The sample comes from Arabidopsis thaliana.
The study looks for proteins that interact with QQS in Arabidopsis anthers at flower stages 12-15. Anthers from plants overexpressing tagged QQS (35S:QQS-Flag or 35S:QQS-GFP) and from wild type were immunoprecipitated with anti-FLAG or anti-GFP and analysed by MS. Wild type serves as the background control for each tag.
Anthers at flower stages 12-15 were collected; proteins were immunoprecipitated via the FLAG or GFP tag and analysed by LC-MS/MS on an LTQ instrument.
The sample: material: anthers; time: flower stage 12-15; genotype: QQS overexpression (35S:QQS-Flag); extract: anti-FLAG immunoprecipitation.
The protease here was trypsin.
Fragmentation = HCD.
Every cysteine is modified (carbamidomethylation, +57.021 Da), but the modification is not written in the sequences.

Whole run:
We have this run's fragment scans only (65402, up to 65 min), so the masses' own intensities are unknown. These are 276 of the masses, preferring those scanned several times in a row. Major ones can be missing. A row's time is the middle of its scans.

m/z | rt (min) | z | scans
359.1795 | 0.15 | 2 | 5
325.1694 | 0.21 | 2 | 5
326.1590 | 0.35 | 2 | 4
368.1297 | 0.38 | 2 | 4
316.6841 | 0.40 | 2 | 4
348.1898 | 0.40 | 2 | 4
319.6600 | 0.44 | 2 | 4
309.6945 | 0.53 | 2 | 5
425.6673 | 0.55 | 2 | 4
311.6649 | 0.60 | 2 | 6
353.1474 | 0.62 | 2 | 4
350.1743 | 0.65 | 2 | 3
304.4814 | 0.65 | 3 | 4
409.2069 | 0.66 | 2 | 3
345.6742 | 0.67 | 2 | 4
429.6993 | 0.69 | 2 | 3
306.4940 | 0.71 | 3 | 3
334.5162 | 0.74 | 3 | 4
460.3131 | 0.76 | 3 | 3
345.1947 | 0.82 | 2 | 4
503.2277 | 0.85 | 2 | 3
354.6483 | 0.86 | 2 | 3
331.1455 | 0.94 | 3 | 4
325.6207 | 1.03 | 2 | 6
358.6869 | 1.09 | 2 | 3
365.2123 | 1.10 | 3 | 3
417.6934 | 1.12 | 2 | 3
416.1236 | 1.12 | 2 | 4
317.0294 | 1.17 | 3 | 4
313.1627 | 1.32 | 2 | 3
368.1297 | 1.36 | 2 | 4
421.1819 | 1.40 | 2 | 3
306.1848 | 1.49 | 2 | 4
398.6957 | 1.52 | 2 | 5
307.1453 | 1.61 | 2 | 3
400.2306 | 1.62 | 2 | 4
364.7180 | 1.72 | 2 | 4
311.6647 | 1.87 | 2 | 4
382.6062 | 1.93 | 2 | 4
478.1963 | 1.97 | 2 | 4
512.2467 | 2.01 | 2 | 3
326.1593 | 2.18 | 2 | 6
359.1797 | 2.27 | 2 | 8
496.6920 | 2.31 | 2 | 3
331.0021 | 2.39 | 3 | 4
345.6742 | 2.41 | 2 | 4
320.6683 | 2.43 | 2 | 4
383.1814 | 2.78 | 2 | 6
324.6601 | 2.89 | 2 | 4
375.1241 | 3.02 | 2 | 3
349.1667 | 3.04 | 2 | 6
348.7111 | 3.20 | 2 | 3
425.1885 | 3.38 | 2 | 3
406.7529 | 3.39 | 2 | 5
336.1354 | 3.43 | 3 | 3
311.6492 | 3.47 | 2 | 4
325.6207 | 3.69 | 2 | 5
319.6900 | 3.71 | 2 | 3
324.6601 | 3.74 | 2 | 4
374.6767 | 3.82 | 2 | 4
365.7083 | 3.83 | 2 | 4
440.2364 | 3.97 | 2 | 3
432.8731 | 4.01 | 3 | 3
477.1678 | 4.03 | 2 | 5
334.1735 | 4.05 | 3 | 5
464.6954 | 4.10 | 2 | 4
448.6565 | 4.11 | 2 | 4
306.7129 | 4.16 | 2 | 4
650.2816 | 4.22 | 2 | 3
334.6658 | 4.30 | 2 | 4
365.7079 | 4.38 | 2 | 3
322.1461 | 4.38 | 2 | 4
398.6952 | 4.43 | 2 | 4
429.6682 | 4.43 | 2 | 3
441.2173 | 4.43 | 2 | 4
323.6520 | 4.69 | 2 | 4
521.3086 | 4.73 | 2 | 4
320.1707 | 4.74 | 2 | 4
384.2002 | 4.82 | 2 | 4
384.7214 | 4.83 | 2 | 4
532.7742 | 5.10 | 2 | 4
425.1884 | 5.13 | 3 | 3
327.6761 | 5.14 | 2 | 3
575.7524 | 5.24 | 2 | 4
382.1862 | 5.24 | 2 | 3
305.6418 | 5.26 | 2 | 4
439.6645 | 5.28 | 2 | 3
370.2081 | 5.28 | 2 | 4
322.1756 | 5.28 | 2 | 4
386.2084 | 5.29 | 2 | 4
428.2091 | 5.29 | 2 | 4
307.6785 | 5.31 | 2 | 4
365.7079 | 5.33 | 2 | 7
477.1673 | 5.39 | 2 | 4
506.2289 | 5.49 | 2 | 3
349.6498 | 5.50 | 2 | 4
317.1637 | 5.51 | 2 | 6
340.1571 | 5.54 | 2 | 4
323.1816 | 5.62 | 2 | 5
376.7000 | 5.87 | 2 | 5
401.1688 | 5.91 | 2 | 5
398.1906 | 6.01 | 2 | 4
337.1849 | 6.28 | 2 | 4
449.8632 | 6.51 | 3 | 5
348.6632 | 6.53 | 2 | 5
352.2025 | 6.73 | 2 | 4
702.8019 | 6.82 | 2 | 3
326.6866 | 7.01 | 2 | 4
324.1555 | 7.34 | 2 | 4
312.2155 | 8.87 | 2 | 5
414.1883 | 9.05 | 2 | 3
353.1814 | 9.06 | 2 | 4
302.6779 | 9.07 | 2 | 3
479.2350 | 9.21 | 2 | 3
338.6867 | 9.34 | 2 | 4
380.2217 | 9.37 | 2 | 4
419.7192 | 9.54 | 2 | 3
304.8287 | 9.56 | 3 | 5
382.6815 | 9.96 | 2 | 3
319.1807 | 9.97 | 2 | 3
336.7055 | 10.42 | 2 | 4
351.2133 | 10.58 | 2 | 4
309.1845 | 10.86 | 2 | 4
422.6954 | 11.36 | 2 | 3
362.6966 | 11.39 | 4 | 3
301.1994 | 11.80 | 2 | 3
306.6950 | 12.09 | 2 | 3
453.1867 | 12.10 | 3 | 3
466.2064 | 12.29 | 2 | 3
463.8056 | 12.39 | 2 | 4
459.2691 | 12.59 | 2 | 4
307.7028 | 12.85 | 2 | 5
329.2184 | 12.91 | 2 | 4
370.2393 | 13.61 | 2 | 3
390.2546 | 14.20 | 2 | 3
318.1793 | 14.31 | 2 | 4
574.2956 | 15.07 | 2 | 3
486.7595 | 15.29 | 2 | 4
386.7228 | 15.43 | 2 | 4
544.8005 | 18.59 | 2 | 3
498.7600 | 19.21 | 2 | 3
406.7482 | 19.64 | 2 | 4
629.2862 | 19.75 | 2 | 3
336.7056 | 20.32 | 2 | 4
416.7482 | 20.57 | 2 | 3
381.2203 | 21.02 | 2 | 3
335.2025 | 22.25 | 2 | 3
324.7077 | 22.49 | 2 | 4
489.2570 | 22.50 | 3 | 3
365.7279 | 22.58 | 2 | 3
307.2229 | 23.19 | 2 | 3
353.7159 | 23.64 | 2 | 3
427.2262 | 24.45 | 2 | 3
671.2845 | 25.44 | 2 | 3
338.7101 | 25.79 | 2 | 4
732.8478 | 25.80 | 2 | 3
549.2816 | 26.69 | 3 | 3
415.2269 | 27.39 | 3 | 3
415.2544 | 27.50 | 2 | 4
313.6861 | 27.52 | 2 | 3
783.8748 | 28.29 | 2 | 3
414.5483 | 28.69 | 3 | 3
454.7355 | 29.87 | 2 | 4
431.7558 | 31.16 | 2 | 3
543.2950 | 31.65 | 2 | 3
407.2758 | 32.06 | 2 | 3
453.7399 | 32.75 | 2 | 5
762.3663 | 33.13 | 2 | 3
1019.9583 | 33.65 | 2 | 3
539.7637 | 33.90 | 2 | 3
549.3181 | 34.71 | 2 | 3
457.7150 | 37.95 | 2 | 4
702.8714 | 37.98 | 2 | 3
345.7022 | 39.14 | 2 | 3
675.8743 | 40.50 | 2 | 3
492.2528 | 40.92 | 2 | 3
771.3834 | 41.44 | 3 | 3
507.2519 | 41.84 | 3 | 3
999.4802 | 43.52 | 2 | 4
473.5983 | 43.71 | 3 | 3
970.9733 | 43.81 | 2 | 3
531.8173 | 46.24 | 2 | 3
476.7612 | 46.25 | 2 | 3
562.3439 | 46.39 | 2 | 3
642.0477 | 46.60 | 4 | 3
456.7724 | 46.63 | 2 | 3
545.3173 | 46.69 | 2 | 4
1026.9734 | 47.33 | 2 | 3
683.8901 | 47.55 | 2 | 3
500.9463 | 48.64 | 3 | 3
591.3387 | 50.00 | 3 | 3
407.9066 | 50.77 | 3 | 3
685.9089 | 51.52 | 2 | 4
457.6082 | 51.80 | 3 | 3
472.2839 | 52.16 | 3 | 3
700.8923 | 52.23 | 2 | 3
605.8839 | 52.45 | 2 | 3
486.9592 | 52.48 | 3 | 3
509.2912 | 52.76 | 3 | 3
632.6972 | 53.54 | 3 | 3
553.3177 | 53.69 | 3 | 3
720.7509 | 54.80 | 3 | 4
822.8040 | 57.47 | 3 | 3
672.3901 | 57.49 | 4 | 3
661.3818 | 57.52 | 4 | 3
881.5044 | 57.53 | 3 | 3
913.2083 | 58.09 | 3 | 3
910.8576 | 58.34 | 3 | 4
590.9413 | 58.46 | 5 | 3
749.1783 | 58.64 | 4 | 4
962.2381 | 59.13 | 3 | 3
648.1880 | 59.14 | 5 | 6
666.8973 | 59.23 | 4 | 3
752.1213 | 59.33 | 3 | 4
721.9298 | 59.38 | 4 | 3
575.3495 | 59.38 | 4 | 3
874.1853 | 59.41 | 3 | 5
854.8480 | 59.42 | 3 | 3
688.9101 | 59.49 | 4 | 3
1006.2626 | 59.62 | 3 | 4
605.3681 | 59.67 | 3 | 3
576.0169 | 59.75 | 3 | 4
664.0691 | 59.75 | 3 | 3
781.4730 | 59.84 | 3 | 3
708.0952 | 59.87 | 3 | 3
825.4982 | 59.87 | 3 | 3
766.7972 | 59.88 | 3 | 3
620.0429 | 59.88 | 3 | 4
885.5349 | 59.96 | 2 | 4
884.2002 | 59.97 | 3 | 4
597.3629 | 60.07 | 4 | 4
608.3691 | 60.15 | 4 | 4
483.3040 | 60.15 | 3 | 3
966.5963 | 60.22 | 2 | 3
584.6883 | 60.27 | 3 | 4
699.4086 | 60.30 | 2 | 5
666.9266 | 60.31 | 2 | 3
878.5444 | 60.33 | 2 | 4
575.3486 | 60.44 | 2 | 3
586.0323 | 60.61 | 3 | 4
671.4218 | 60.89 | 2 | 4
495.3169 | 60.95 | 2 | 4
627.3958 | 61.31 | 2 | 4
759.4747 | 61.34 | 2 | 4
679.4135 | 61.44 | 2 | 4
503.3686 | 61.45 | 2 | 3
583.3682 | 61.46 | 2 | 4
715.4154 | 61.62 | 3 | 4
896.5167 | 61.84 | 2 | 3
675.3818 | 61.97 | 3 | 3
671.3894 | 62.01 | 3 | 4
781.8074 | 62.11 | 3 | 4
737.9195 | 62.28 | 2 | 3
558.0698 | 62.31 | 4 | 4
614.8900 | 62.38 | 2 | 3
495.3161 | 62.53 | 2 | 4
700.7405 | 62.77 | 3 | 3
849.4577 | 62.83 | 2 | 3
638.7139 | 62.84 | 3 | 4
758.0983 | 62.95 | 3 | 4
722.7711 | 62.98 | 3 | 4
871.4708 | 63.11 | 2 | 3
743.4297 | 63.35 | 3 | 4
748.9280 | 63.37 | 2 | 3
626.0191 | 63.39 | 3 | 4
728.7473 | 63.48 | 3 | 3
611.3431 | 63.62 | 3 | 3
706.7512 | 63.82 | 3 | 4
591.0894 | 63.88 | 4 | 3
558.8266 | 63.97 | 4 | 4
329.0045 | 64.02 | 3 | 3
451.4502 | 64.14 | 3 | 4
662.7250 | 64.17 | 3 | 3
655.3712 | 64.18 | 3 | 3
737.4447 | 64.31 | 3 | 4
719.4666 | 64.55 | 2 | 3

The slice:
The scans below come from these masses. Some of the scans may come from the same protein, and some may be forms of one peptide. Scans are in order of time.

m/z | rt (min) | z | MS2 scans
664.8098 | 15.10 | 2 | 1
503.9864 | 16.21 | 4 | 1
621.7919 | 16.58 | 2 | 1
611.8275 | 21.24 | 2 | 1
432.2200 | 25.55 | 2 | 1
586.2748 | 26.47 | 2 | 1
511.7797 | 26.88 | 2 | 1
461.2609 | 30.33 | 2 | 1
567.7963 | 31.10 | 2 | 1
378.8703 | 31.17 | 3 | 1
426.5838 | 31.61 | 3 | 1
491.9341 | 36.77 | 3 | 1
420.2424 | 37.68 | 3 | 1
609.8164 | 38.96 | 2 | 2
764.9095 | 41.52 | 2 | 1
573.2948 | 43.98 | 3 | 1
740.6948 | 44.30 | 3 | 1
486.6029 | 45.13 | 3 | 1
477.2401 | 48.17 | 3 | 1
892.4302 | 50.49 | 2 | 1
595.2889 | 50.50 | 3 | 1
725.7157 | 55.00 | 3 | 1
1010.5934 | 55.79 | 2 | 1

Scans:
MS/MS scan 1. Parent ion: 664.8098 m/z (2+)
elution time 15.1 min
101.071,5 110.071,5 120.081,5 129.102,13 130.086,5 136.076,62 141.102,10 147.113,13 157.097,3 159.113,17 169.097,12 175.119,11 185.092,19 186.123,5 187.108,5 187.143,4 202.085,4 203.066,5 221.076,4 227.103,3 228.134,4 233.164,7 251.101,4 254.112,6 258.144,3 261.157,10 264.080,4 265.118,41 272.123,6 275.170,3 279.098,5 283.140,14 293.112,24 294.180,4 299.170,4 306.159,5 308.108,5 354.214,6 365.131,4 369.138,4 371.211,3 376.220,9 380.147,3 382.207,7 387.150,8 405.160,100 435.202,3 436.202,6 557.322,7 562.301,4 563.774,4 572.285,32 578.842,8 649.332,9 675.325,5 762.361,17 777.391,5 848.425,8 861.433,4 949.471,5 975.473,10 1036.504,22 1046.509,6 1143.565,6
Annotated peaks: imm(Y) (136.076), a2 (265.118), b2 (293.112), y9 (1036.504), y1-H2O (129.102), y1 (147.113), y3 (376.220), y5 (649.332), y7 (848.425), y6 (777.391), imm(Q) (101.071), y8 (949.471), y1-NH3 (130.086), y4 (562.301), y2 (275.170), y2-NH3 (258.144), b3 (380.147)
Possible identities: {"YESTAQSWTQK": "almost certain"}
Protein: Ubiquitin-conjugating enzyme E2 30 (UBC30, Q9FKT3)
Further peaks fit a co-eluting peptide: SVPANVSGEDINK, charge 2, m/z 665.34; its peaks: b2 (187.108), y2 (261.157), y7 (762.361), y8 (861.433), y9 (975.473), y10 (1046.509), y11 (1143.565)

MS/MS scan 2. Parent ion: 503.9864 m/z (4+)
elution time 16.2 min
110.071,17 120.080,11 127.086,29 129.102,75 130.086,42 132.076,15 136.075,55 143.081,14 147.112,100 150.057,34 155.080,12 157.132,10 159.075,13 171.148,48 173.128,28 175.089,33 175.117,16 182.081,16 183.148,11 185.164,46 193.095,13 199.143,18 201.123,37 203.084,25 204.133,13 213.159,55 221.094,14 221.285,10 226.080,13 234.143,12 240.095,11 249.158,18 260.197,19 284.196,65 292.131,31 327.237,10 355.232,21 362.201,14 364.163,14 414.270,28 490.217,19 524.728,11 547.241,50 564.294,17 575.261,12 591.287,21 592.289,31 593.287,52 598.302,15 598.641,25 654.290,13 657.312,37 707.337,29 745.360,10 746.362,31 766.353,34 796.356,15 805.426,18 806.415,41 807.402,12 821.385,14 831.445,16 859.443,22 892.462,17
Annotated peaks: y1 (147.112), a2 (129.102), imm(Y) (136.075), b10²⁺ (547.241), y1-NH3 (130.086), b9²⁺ (490.217), imm(H) (110.071), y8 (821.385), y3 (364.163), b12²⁺ (654.290), y2 (204.133), y6-H2O (575.261)
Possible identities: {"VGVHHYN[+0.9840]GNNVDLGTACGK": "more likely than not"}
Protein: Large ribosomal subunit protein eL30y (RPL30B, Q8VZ19), if the peptide is right

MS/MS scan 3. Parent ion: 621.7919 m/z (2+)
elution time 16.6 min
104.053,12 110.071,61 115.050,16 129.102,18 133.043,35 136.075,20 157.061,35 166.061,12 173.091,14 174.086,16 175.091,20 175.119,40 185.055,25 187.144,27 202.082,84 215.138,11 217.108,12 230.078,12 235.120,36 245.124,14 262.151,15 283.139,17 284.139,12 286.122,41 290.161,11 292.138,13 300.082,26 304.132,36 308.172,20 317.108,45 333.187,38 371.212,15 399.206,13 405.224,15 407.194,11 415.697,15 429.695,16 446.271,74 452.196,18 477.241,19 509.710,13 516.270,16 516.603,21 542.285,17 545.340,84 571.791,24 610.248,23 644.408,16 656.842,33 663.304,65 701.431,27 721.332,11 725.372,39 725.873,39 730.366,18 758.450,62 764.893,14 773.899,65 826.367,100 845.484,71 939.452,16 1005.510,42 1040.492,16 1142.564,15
Annotated peaks: y8 (826.367), y7 (663.304), b3-H2O (286.122), y1 (175.119), b3 (304.132), a2 (175.091), imm(Y) (136.075), y5 (477.241), y9 (939.452), y10 (1040.492), y2 (262.151), y2-NH3 (245.124), b4-H2O (399.206), imm(M) (104.053)
Possible identities: {"MATIYGEGGTSR": "almost certain"}
Protein: NAD(P)-binding Rossmann-fold superfamily protein (At3g20790, A0A384L043)

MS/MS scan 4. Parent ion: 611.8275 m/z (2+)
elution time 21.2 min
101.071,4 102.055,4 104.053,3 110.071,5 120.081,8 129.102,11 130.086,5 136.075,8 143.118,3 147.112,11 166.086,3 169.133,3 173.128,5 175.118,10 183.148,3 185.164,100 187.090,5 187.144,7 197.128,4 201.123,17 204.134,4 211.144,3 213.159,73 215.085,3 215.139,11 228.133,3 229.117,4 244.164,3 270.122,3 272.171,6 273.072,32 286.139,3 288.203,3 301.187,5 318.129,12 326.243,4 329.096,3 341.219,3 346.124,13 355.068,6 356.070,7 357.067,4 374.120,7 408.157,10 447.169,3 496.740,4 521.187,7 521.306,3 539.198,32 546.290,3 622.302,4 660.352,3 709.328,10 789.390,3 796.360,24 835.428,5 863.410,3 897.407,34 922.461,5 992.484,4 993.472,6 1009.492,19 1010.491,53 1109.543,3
Annotated peaks: a2 (185.164), b2 (213.159), y9 (1010.491), y8 (897.407), y7 (796.360), internal SI (201.123), internal LT (215.139), y1 (175.118), y6 (709.328), internal LT-CO (187.144), y9-NH3 (993.472), internal SI-CO (173.128), b3 (326.243), y9-H2O²⁺ (496.740), internal LT-H2O (197.128), y9-H2O (992.484), y5 (622.302), y2 (288.203)
Possible identities: {"IVLTSSCSSIR": "almost certain"}
Protein: Tetraketide alpha-pyrone reductase 2 (TKPR2, Q9CA28)

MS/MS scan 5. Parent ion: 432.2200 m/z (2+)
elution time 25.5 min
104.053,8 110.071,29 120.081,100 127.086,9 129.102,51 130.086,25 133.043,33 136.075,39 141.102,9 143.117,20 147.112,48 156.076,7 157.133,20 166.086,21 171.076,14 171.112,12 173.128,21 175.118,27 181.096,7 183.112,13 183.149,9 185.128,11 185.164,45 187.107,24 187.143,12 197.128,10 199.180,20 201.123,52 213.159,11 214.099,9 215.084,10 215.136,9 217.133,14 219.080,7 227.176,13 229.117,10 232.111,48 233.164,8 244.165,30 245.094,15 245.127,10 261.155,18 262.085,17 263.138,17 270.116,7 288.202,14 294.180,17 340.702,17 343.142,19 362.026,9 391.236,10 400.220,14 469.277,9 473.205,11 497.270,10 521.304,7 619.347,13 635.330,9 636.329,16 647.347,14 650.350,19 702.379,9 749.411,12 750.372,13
Annotated peaks: imm(F) (120.081), y1-H2O (129.102), y1 (147.112), y2 (244.165), y1-NH3 (130.086), b3-CH4SO (294.180), b2 (245.094), p-CH4SO²⁺ (400.220), y5 (619.347), b4 (473.205), y3 (391.236), y6-CH4SO (702.379), imm(M) (104.053), b2-CH4SO (181.096)
Possible identities: {"PM[+15.9949]IDFPK": "highly likely"}
Protein: NAD-dependent malic enzyme 1, mitochondrial (NAD-ME1, Q9SIU0)

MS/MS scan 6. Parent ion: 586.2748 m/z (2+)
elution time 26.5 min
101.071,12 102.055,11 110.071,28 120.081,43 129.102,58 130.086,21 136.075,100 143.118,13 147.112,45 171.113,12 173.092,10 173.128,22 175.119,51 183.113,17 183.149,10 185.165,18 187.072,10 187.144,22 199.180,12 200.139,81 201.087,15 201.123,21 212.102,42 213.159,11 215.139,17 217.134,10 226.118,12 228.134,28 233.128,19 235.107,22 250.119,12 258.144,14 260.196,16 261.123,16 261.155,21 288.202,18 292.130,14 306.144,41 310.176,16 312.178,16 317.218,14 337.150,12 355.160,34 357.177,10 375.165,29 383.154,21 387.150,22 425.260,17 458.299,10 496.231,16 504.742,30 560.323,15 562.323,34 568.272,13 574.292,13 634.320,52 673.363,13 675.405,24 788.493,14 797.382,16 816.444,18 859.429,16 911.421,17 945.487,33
Annotated peaks: imm(Y) (136.075), y1-H2O (129.102), y5 (634.320), y1 (147.112), imm(F) (120.081), y8²⁺ (504.742), b3 (375.165), y2 (261.155), y1-NH3 (130.086), a2 (233.128), y7 (911.421), y6 (797.382), y8-NH3²⁺ (496.231), b2 (261.123), imm(E) (102.055)
Possible identities: {"YPNYPFENK": "almost certain"}
Protein: Tetraketide alpha-pyrone reductase 2 (TKPR2, Q9CA28)

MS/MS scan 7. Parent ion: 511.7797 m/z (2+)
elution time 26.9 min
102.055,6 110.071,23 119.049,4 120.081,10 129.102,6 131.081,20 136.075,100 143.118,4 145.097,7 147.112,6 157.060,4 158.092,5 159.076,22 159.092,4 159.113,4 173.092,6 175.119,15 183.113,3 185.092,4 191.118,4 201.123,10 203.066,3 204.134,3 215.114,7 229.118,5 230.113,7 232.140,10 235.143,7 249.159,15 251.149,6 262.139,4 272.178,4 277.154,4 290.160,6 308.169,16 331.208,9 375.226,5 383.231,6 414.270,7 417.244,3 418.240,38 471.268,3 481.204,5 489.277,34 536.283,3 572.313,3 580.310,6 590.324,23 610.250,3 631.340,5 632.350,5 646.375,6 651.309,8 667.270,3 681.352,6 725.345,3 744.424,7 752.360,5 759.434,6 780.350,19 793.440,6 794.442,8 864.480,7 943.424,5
Annotated peaks: imm(Y) (136.075), y1 (175.119), a2 (201.123), y6 (794.442), a1 (102.055), y4 (580.310), y5 (681.352), b2 (229.118), y1-NH3 (158.092), y3 (417.244)
Possible identities: {"EVLTYIER": "almost certain"}
Protein: Vacuolar protein-sorting-associated protein 11 homolog (VPS11, Q9SJ40)

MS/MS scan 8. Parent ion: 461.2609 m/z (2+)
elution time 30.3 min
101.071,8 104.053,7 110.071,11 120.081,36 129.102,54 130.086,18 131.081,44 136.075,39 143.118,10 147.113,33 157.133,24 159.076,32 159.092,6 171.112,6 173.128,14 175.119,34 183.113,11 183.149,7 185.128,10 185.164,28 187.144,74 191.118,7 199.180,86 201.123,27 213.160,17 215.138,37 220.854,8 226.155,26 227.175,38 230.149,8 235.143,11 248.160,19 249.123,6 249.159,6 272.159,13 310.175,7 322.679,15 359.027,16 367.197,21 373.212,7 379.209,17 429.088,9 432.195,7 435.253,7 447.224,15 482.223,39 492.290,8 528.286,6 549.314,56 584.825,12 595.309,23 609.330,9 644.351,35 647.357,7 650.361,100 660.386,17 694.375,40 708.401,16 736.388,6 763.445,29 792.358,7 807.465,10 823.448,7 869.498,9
Annotated peaks: y6 (650.361), y5 (549.314), a2 (131.081), imm(F) (120.081), y1 (175.119), b2 (159.076), y7 (763.445), y3 (379.209), b3 (272.159), y4 (492.290), b4 (373.212)
Possible identities: {"SAITGLGFR": "almost certain"}
Protein: Vacuolar protein-sorting-associated protein 11 homolog (VPS11, Q9SJ40)

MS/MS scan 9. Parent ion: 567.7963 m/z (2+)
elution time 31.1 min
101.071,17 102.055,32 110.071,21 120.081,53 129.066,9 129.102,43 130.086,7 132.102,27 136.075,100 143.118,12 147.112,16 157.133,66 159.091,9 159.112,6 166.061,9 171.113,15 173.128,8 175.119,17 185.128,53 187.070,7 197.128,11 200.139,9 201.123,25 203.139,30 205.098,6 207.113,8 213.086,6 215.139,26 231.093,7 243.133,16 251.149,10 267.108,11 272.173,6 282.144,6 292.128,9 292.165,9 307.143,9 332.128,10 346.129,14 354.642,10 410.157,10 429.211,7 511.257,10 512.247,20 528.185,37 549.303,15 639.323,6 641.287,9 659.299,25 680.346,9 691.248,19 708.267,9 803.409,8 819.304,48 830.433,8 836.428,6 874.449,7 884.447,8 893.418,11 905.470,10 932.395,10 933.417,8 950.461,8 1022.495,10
Annotated peaks: imm(F) (120.081), y1-H2O (129.102), imm(E) (102.055), imm(H) (110.071), y1 (147.112), y9²⁺ (511.257), b2 (251.149), y8 (884.447), y1-NH3 (130.086)
Possible identities: {"IHELGFGSFK": "highly likely"}
Protein: Tetraketide alpha-pyrone reductase 2 (TKPR2, Q9CA28)

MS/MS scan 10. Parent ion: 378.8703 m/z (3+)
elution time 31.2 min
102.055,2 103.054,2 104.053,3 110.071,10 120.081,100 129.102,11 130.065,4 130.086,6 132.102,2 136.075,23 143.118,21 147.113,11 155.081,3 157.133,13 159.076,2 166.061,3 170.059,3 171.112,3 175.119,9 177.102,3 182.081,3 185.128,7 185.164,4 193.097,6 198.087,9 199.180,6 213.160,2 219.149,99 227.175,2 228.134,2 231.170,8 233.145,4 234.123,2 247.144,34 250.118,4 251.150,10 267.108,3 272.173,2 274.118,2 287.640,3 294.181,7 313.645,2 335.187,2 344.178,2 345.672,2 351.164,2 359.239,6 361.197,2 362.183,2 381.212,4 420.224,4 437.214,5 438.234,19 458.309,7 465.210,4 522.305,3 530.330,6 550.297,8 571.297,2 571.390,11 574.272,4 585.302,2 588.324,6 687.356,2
Annotated peaks: imm(F) (120.081), b4²⁺ (247.144), y4 (438.234), y1 (147.113), y1-H2O (129.102), b2 (251.150), imm(H) (110.071), b5 (550.297), y2 (294.181), y1-NH3 (130.086), internal HELG (437.214), y4-H2O (420.224), y3 (381.212), a5 (522.305), y5 (585.302), imm(E) (102.055), b3-H2O (362.183)
Possible identities: {"IHELGFGSFK": "almost certain"}
Protein: Tetraketide alpha-pyrone reductase 2 (TKPR2, Q9CA28)

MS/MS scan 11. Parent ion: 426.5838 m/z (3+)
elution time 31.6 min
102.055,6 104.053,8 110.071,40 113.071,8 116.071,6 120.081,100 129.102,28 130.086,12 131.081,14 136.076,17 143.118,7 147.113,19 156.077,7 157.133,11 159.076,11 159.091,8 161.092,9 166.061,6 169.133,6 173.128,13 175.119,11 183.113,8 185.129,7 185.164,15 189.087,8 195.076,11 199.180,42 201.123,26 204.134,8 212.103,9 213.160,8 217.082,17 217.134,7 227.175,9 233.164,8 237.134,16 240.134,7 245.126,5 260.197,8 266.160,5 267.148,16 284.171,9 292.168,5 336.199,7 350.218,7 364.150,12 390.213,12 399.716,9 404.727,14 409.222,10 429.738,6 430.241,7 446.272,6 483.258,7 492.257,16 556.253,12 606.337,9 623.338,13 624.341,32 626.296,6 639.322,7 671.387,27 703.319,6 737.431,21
Annotated peaks: imm(H) (110.071), y1-H2O (129.102), y6 (671.387), y1 (147.113), a2 (131.081), y7²⁺ (404.727), y3 (390.213), y1-NH3 (130.086), b2 (159.076), y2 (204.134), imm(W) (159.091), internal IVH (350.218), y6²⁺ (336.199), b3-H2O (240.134)
Possible identities: {"GTVIVHPAIWGK": "almost certain"}
Protein: Probable carboxylesterase 4, mitochondrial (CXE4, Q9FX93)

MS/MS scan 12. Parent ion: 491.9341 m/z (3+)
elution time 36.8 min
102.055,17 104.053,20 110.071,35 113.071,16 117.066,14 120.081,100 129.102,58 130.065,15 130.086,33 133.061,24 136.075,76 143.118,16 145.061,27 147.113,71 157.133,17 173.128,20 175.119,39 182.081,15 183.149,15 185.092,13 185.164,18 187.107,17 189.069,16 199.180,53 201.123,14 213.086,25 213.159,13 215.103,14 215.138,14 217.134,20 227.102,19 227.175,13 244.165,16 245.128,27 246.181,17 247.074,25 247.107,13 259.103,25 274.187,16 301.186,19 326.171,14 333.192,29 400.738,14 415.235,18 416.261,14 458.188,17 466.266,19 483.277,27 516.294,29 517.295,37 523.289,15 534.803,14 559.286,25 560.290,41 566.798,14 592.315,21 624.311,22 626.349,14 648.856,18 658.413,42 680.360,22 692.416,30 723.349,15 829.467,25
Annotated peaks: imm(Y) (136.075), a2 (199.180), y1 (175.119), imm(H) (110.071), y7 (829.467), y11²⁺ (624.311), y11-CH4SO²⁺ (592.315), imm(M) (104.053), y7²⁺ (415.235), y10²⁺ (566.798), y10-CH4SO²⁺ (534.803), y4 (416.261), b2 (227.175)
Possible identities: {"ILDM[+15.9949]GVHYIAGLR": "more likely than not"}
Protein: NAD(P)-binding Rossmann-fold superfamily protein (At3g20790, A0A384L043), if the peptide is right

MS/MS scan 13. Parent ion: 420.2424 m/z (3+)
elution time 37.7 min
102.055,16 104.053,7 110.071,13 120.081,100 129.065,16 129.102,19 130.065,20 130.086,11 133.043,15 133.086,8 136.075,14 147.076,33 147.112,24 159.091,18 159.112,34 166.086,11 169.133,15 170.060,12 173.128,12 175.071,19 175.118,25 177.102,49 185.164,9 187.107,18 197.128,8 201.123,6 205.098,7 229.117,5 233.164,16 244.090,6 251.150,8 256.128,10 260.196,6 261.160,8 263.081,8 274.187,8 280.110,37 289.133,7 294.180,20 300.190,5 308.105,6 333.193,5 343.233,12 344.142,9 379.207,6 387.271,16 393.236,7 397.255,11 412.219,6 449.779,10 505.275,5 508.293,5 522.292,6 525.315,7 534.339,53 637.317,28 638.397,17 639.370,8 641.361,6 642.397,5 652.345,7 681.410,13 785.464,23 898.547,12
Annotated peaks: imm(F) (120.081), a2 (147.076), y1 (147.112), y6 (785.464), b2 (175.071), y1-H2O (129.102), y5 (638.397), imm(H) (110.071), y7 (898.547), y3 (397.255), y1-NH3 (130.086), y7²⁺ (449.779), y4 (525.315), y6²⁺ (393.236), y2 (260.196), internal LQH (379.207), b3-H2O (244.090), internal SVL (300.190)
Possible identities: {"SSSVLFLQHLK": "almost certain"}
Protein: Vacuolar protein-sorting-associated protein 11 homolog (VPS11, Q9SJ40)

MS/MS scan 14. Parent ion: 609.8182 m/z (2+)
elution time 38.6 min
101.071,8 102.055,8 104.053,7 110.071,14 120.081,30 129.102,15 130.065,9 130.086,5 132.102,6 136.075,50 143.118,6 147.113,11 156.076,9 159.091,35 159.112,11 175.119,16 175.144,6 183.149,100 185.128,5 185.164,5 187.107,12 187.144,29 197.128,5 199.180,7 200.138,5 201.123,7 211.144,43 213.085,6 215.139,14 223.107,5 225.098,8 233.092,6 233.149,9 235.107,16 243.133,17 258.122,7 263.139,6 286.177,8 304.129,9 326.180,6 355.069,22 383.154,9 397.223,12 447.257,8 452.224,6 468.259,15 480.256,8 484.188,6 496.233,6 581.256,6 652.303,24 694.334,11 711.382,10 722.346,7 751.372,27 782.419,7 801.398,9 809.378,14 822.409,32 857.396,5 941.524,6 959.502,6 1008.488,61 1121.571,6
Annotated peaks: a2 (183.149), y8 (1008.488), imm(Y) (136.075), b2 (211.144), imm(W) (159.091), y7 (822.409), y6 (751.372), y5 (652.303), y1 (175.119), b4 (468.259), b3 (397.223), imm(E) (102.055), internal WA (258.122), y3 (452.224), y9 (1121.571), y8-NH3²⁺ (496.233)
Possible identities: {"PIWAVAENYR": "almost certain"}
Protein: NAD(P)-binding Rossmann-fold superfamily protein (At3g20790, A0A384L043)

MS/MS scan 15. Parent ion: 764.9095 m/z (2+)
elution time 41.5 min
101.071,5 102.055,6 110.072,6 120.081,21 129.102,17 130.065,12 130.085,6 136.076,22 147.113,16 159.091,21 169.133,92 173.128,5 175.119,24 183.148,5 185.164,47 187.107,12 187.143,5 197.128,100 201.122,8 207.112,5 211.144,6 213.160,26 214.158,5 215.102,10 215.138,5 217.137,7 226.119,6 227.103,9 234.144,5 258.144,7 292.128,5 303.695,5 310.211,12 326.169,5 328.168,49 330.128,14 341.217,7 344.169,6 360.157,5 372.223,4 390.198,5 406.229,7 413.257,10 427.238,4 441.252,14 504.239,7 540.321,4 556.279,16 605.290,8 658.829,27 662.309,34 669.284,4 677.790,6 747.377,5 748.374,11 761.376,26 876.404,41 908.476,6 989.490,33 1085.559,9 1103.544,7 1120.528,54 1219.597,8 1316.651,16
Annotated peaks: y10 (1120.528), internal PVM (328.168), a2 (185.164), y8 (876.404), y6 (662.309), y9 (989.490), y12²⁺ (658.829), b2 (213.160), y7 (761.376), y1-H2O (129.102), internal PVMID (556.279), y1 (147.113), y12 (1316.651), internal LPVM (441.252), b3 (310.211), y11 (1219.597), y5 (605.290), y4 (504.239), y2-H2O (258.144), y1-NH3 (130.085), imm(E) (102.055), y3 (390.198), internal MID (360.157), b5 (540.321)
Possible identities: {"VLPVMIDVGTNNEK": "almost certain"}
Protein: NAD-dependent malic enzyme 1, mitochondrial (NAD-ME1, Q9SIU0)

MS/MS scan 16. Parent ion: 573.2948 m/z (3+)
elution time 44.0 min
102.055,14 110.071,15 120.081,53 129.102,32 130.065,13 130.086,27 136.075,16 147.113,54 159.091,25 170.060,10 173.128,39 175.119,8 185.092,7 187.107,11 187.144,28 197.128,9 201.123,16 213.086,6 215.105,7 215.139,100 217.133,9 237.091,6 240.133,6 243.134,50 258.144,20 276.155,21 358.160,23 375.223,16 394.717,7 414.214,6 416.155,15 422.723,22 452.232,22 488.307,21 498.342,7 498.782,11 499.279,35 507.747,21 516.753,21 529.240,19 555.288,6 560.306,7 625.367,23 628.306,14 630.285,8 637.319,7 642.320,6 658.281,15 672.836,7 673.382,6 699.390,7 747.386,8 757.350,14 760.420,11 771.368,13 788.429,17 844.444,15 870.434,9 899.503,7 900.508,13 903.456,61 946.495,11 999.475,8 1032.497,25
Annotated peaks: y1 (147.113), y1-H2O (129.102), y3²⁺ (187.144), y1-NH3 (130.086), y8²⁺ (422.723), y4 (488.307), b5-H2O (529.240), y8 (844.444), b2 (187.107), y7 (747.386), b6-H2O (642.320), y8-NH3²⁺ (414.214)
Possible identities: {"VSCLSIVDPGDSDIIK": "highly likely"}
Protein: Large ribosomal subunit protein eL30y (RPL30B, Q8VZ19) (or a close relative)

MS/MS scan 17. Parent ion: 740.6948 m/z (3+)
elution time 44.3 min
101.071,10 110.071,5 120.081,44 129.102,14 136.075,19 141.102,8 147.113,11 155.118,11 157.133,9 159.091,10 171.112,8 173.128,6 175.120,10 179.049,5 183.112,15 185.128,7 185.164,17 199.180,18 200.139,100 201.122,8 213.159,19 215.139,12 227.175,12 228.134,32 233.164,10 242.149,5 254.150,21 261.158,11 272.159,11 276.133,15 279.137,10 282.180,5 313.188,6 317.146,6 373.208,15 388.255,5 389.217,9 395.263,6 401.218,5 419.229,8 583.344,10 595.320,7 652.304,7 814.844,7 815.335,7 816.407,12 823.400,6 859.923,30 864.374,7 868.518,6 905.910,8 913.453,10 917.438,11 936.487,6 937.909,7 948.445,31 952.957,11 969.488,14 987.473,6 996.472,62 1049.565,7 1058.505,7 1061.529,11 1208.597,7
Annotated peaks: a2 (200.139), y17²⁺ (996.472), b2 (228.134), y14²⁺ (859.923), internal ISA-H2O (254.150), imm(Y) (136.075), y13²⁺ (816.407), y16²⁺ (952.957), internal ISA (272.159), y15²⁺ (917.438), imm(W) (159.091), y1 (175.120), y5 (652.304), y17-H2O²⁺ (987.473), internal AVA (242.149)
Possible identities: {"NISADSPCRPIWAVAENYR via the M+1 peak": "highly likely"}
Protein: NAD(P)-binding Rossmann-fold superfamily protein (At3g20790, A0A384L043)

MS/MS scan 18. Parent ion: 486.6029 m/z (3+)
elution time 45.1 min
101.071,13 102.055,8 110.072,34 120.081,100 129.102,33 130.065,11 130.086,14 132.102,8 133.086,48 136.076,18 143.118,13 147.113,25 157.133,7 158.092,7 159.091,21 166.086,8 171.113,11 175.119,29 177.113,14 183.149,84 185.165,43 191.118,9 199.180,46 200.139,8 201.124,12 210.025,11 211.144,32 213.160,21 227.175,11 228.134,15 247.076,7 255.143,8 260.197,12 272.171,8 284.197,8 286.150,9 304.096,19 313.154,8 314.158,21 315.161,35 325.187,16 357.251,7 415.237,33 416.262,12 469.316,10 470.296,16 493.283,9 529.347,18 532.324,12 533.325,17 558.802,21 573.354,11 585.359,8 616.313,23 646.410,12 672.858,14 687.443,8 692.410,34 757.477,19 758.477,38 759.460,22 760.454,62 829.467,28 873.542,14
Annotated peaks: a2 (199.180), imm(H) (110.072), y6 (692.410), y7²⁺ (415.237), y1 (175.119), y7 (829.467), y11²⁺ (616.313), y10²⁺ (558.802), internal DMG (304.096), imm(Y) (136.076), y5 (529.347), y12²⁺ (672.858), y4 (416.262), b2 (227.175), y9²⁺ (493.283), y1-NH3 (158.092)
Possible identities: {"ILDMGVHYIAGLR": "almost certain"}
Protein: NAD(P)-binding Rossmann-fold superfamily protein (At3g20790, A0A384L043)

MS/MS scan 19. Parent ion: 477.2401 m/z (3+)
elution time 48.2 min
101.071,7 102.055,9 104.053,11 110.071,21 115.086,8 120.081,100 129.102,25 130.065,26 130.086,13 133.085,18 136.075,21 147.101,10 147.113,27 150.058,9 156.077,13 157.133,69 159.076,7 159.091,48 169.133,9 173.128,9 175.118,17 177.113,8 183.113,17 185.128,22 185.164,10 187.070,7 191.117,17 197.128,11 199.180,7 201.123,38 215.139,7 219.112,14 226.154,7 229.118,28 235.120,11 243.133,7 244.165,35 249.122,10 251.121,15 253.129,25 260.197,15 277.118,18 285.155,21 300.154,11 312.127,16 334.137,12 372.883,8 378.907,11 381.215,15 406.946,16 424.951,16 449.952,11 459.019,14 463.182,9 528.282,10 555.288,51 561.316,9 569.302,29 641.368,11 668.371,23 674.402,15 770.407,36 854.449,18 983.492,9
Annotated peaks: imm(F) (120.081), y5 (555.288), imm(W) (159.091), a2 (201.123), y2 (244.165), b2 (229.118), y1 (147.113), y1-H2O (129.102), y6 (668.371), imm(H) (110.071), y7 (854.449), y3²⁺ (191.117), internal SSH (312.127), y1-NH3 (130.086), internal DAF (334.137), b3 (300.154), y8 (983.492), imm(E) (102.055), internal DAFE (463.182), y2-H2O (226.154)
Possible identities: {"LDAFEWLSSHPK": "almost certain"}
Protein: Alpha-humulene/(-)-(E)-beta-caryophyllene synthase (TPS21, Q84UU4)

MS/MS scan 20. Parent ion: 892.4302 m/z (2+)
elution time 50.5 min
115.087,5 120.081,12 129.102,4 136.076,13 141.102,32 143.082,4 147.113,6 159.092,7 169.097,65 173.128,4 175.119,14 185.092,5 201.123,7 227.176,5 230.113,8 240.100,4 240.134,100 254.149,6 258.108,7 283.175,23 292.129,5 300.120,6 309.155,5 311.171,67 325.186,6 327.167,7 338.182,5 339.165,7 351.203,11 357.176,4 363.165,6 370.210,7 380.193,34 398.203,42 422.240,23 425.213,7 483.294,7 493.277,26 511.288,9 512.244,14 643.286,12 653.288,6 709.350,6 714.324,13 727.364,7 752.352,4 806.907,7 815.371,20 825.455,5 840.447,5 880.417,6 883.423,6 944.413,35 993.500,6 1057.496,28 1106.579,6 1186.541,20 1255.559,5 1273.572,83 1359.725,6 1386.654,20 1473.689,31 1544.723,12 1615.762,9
Annotated peaks: b3 (240.134), y11 (1273.572), b4 (311.171), b2 (169.097), b5 (398.203), y8 (944.413), b5-H2O (380.193), a2 (141.102), y13 (1473.689), y9 (1057.496), b6-H2O (493.277), a4 (283.175), y7 (815.371), y10 (1186.541), y12 (1386.654), y4 (512.244), y1 (175.119), imm(Y) (136.076), y6 (714.324), y14 (1544.723), y5 (643.286), b6 (511.288), y15 (1615.762), internal AAS (230.113), a6 (483.294), y3 (425.213), internal SI (201.123), a5 (370.210), b8 (727.364), b8-H2O (709.350), p-H2O²⁺ (883.423), y11-H2O (1255.559), internal AA-CO (115.087), y2 (338.182), b9 (840.447), internal SI-CO (173.128), internal AA (143.082)
Possible identities: {"PAAASISEIETAMSSYR": "almost certain"}
Protein: NAD(P)-binding Rossmann-fold superfamily protein (At3g20790, A0A384L043)

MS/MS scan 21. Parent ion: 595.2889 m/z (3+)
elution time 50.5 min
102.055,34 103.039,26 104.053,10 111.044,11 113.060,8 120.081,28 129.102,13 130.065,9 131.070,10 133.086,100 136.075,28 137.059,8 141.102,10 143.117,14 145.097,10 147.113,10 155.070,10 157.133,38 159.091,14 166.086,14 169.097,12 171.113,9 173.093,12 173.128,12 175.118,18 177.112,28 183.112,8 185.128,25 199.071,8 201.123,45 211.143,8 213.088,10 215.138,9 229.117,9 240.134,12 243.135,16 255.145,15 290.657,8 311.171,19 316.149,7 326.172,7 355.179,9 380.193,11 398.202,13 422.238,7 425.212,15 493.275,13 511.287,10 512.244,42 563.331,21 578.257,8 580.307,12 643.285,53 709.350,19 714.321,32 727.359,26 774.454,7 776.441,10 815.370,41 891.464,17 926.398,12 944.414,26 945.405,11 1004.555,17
Same neutral mass as scan 20, in a different charge state and at about the same time. The peaks in common include scan 20's b8, y1, y3, y4, y5, y6, y7 and y8.
Annotated peaks: y5 (643.285), y4 (512.244), y7 (815.370), imm(E) (102.055), y6 (714.321), imm(Y) (136.075), b8 (727.359), y8 (944.414), b4 (311.171), b8-H2O (709.350), y1 (175.118), y3 (425.212), b5 (398.202), b6-H2O (493.275), b2 (169.097), b7-H2O (580.307), b3 (240.134), y8-H2O (926.398), b5-H2O (380.193), a2 (141.102), b6 (511.287), imm(M) (104.053)
Possible identities: {"PAAASISEIETAMSSYR": "almost certain"}
Protein: NAD(P)-binding Rossmann-fold superfamily protein (At3g20790, A0A384L043)

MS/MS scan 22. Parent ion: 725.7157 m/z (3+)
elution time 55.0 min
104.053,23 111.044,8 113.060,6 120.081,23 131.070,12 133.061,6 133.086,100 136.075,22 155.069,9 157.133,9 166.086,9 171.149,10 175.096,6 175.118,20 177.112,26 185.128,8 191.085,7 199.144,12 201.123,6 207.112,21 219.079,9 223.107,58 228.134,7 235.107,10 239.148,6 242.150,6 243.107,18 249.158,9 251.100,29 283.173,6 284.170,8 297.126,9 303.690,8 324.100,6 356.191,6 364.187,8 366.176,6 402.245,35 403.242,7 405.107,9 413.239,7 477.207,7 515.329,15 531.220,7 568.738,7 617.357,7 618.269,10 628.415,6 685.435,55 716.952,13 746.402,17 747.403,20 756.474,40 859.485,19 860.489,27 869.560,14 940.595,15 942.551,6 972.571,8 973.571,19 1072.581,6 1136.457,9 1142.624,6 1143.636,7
Annotated peaks: y7 (685.435), y8 (756.474), y4 (402.245), imm(F) (120.081), imm(M) (104.053), y1 (175.118), y10 (940.595), y5 (515.329), y9 (869.560), b11 (1136.457), internal AGV (228.134), internal IAG (242.150), y6 (628.415)
Possible identities: {"MFNDDVQGTAGVAIAGLLGAVR": "highly likely"}
Protein: NAD-dependent malic enzyme 1, mitochondrial (NAD-ME1, Q9SIU0)
Further peaks fit a co-eluting peptide: SFNQLIETLIDR, charge 2, m/z 724.89; its peaks: b2 (235.107), b4 (477.207), y5 (617.357), y6 (746.402), y7 (859.485), y8 (972.571)

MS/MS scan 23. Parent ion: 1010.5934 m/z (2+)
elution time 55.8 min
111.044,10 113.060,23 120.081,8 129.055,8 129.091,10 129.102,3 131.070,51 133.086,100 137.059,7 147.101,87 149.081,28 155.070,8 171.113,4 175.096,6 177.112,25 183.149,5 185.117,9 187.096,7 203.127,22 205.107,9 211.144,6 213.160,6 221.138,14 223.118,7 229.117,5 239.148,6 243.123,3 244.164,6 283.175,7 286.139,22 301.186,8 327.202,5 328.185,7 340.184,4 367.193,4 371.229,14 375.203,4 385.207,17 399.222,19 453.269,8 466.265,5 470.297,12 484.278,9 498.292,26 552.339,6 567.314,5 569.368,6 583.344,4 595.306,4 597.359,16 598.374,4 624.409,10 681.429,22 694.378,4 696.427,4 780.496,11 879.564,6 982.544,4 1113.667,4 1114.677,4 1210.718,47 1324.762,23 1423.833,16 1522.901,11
Annotated peaks: y12 (1210.718), b5 (498.292), y13 (1324.762), y7 (681.429), b3 (286.139), b4 (399.222), b6 (597.359), y14 (1423.833), a4 (371.229), a5 (470.297), y8 (780.496), y15 (1522.901), y6 (624.409), y3 (301.186), imm(F) (120.081), internal DLV (328.185), y3-H2O (283.175), a6 (569.368), y2 (244.164), y9 (879.564), b2 (171.113), b7 (696.427), y11+i (1114.677), y11 (1113.667), y1-H2O (129.102)
Possible identities: {"GLDLVVVNPSFVVGPLLGPK": "almost certain"}
Protein: Tetraketide alpha-pyrone reductase 2 (TKPR2, Q9CA28)

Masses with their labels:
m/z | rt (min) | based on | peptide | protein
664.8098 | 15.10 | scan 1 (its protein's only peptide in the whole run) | YESTAQSWTQK | UBC30 (rests on one peptide)
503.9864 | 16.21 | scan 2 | VGVHHYN[+0.9840]GNNVDLGTACGK (uncertain) | RPL30B, if the peptide is right
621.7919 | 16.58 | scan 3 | MATIYGEGGTSR | NAD(P)-binding Rossmann-fold superfamily protein (A0A384L043)
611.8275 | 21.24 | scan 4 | IVLTSSCSSIR | TKPR2
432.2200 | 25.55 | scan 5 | PM[+15.9949]IDFPK | NAD-ME1
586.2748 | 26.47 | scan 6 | YPNYPFENK | TKPR2
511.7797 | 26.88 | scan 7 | EVLTYIER | VPS11
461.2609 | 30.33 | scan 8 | SAITGLGFR | VPS11
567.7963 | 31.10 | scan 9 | IHELGFGSFK | TKPR2
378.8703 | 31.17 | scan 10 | IHELGFGSFK | TKPR2
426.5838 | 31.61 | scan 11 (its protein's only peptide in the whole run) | GTVIVHPAIWGK | CXE4 (rests on one peptide)
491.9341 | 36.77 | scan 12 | ILDM[+15.9949]GVHYIAGLR (uncertain) | NAD(P)-binding Rossmann-fold superfamily protein (A0A384L043), if the peptide is right
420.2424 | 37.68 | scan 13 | SSSVLFLQHLK | VPS11
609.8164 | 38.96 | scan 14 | PIWAVAENYR | NAD(P)-binding Rossmann-fold superfamily protein (A0A384L043)
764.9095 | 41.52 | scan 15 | VLPVMIDVGTNNEK | NAD-ME1
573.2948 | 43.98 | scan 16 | VSCLSIVDPGDSDIIK | RPL30B (or a close relative)
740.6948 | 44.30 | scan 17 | NISADSPCRPIWAVAENYR via the M+1 peak | NAD(P)-binding Rossmann-fold superfamily protein (A0A384L043)
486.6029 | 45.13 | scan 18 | ILDMGVHYIAGLR | NAD(P)-binding Rossmann-fold superfamily protein (A0A384L043)
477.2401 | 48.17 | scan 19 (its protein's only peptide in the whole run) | LDAFEWLSSHPK | TPS21 (rests on one peptide)
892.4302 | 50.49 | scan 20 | PAAASISEIETAMSSYR | NAD(P)-binding Rossmann-fold superfamily protein (A0A384L043)
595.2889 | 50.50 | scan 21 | PAAASISEIETAMSSYR | NAD(P)-binding Rossmann-fold superfamily protein (A0A384L043)
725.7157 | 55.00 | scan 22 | MFNDDVQGTAGVAIAGLLGAVR | NAD-ME1
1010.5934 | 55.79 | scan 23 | GLDLVVVNPSFVVGPLLGPK | TKPR2

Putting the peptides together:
- Scans 3, 14, 17, 18, 20 and 21: 5 peptides of NAD(P)-binding Rossmann-fold superfamily protein (At3g20790, A0A384L043). These scans cover residues 109-144, 193-205 and 282-293 of its 355 residues. Scan 12 may belong here too.
- Scans 4, 6, 9, 10 and 23: 4 peptides of Tetraketide alpha-pyrone reductase 2 (TKPR2, Q9CA28). These scans cover residues 121-131, 179-198, 267-275 and 293-302 of its 321 residues.
- Scans 5, 15 and 22: 3 peptides of NAD-dependent malic enzyme 1, mitochondrial (NAD-ME1, Q9SIU0). These scans cover residues 229-242, 305-326 and 331-337 of its 623 residues.
- Scans 7, 8 and 13: 3 peptides of Vacuolar protein-sorting-associated protein 11 homolog (VPS11, Q9SJ40). These scans cover residues 62-72, 178-186 and 760-767 of its 932 residues.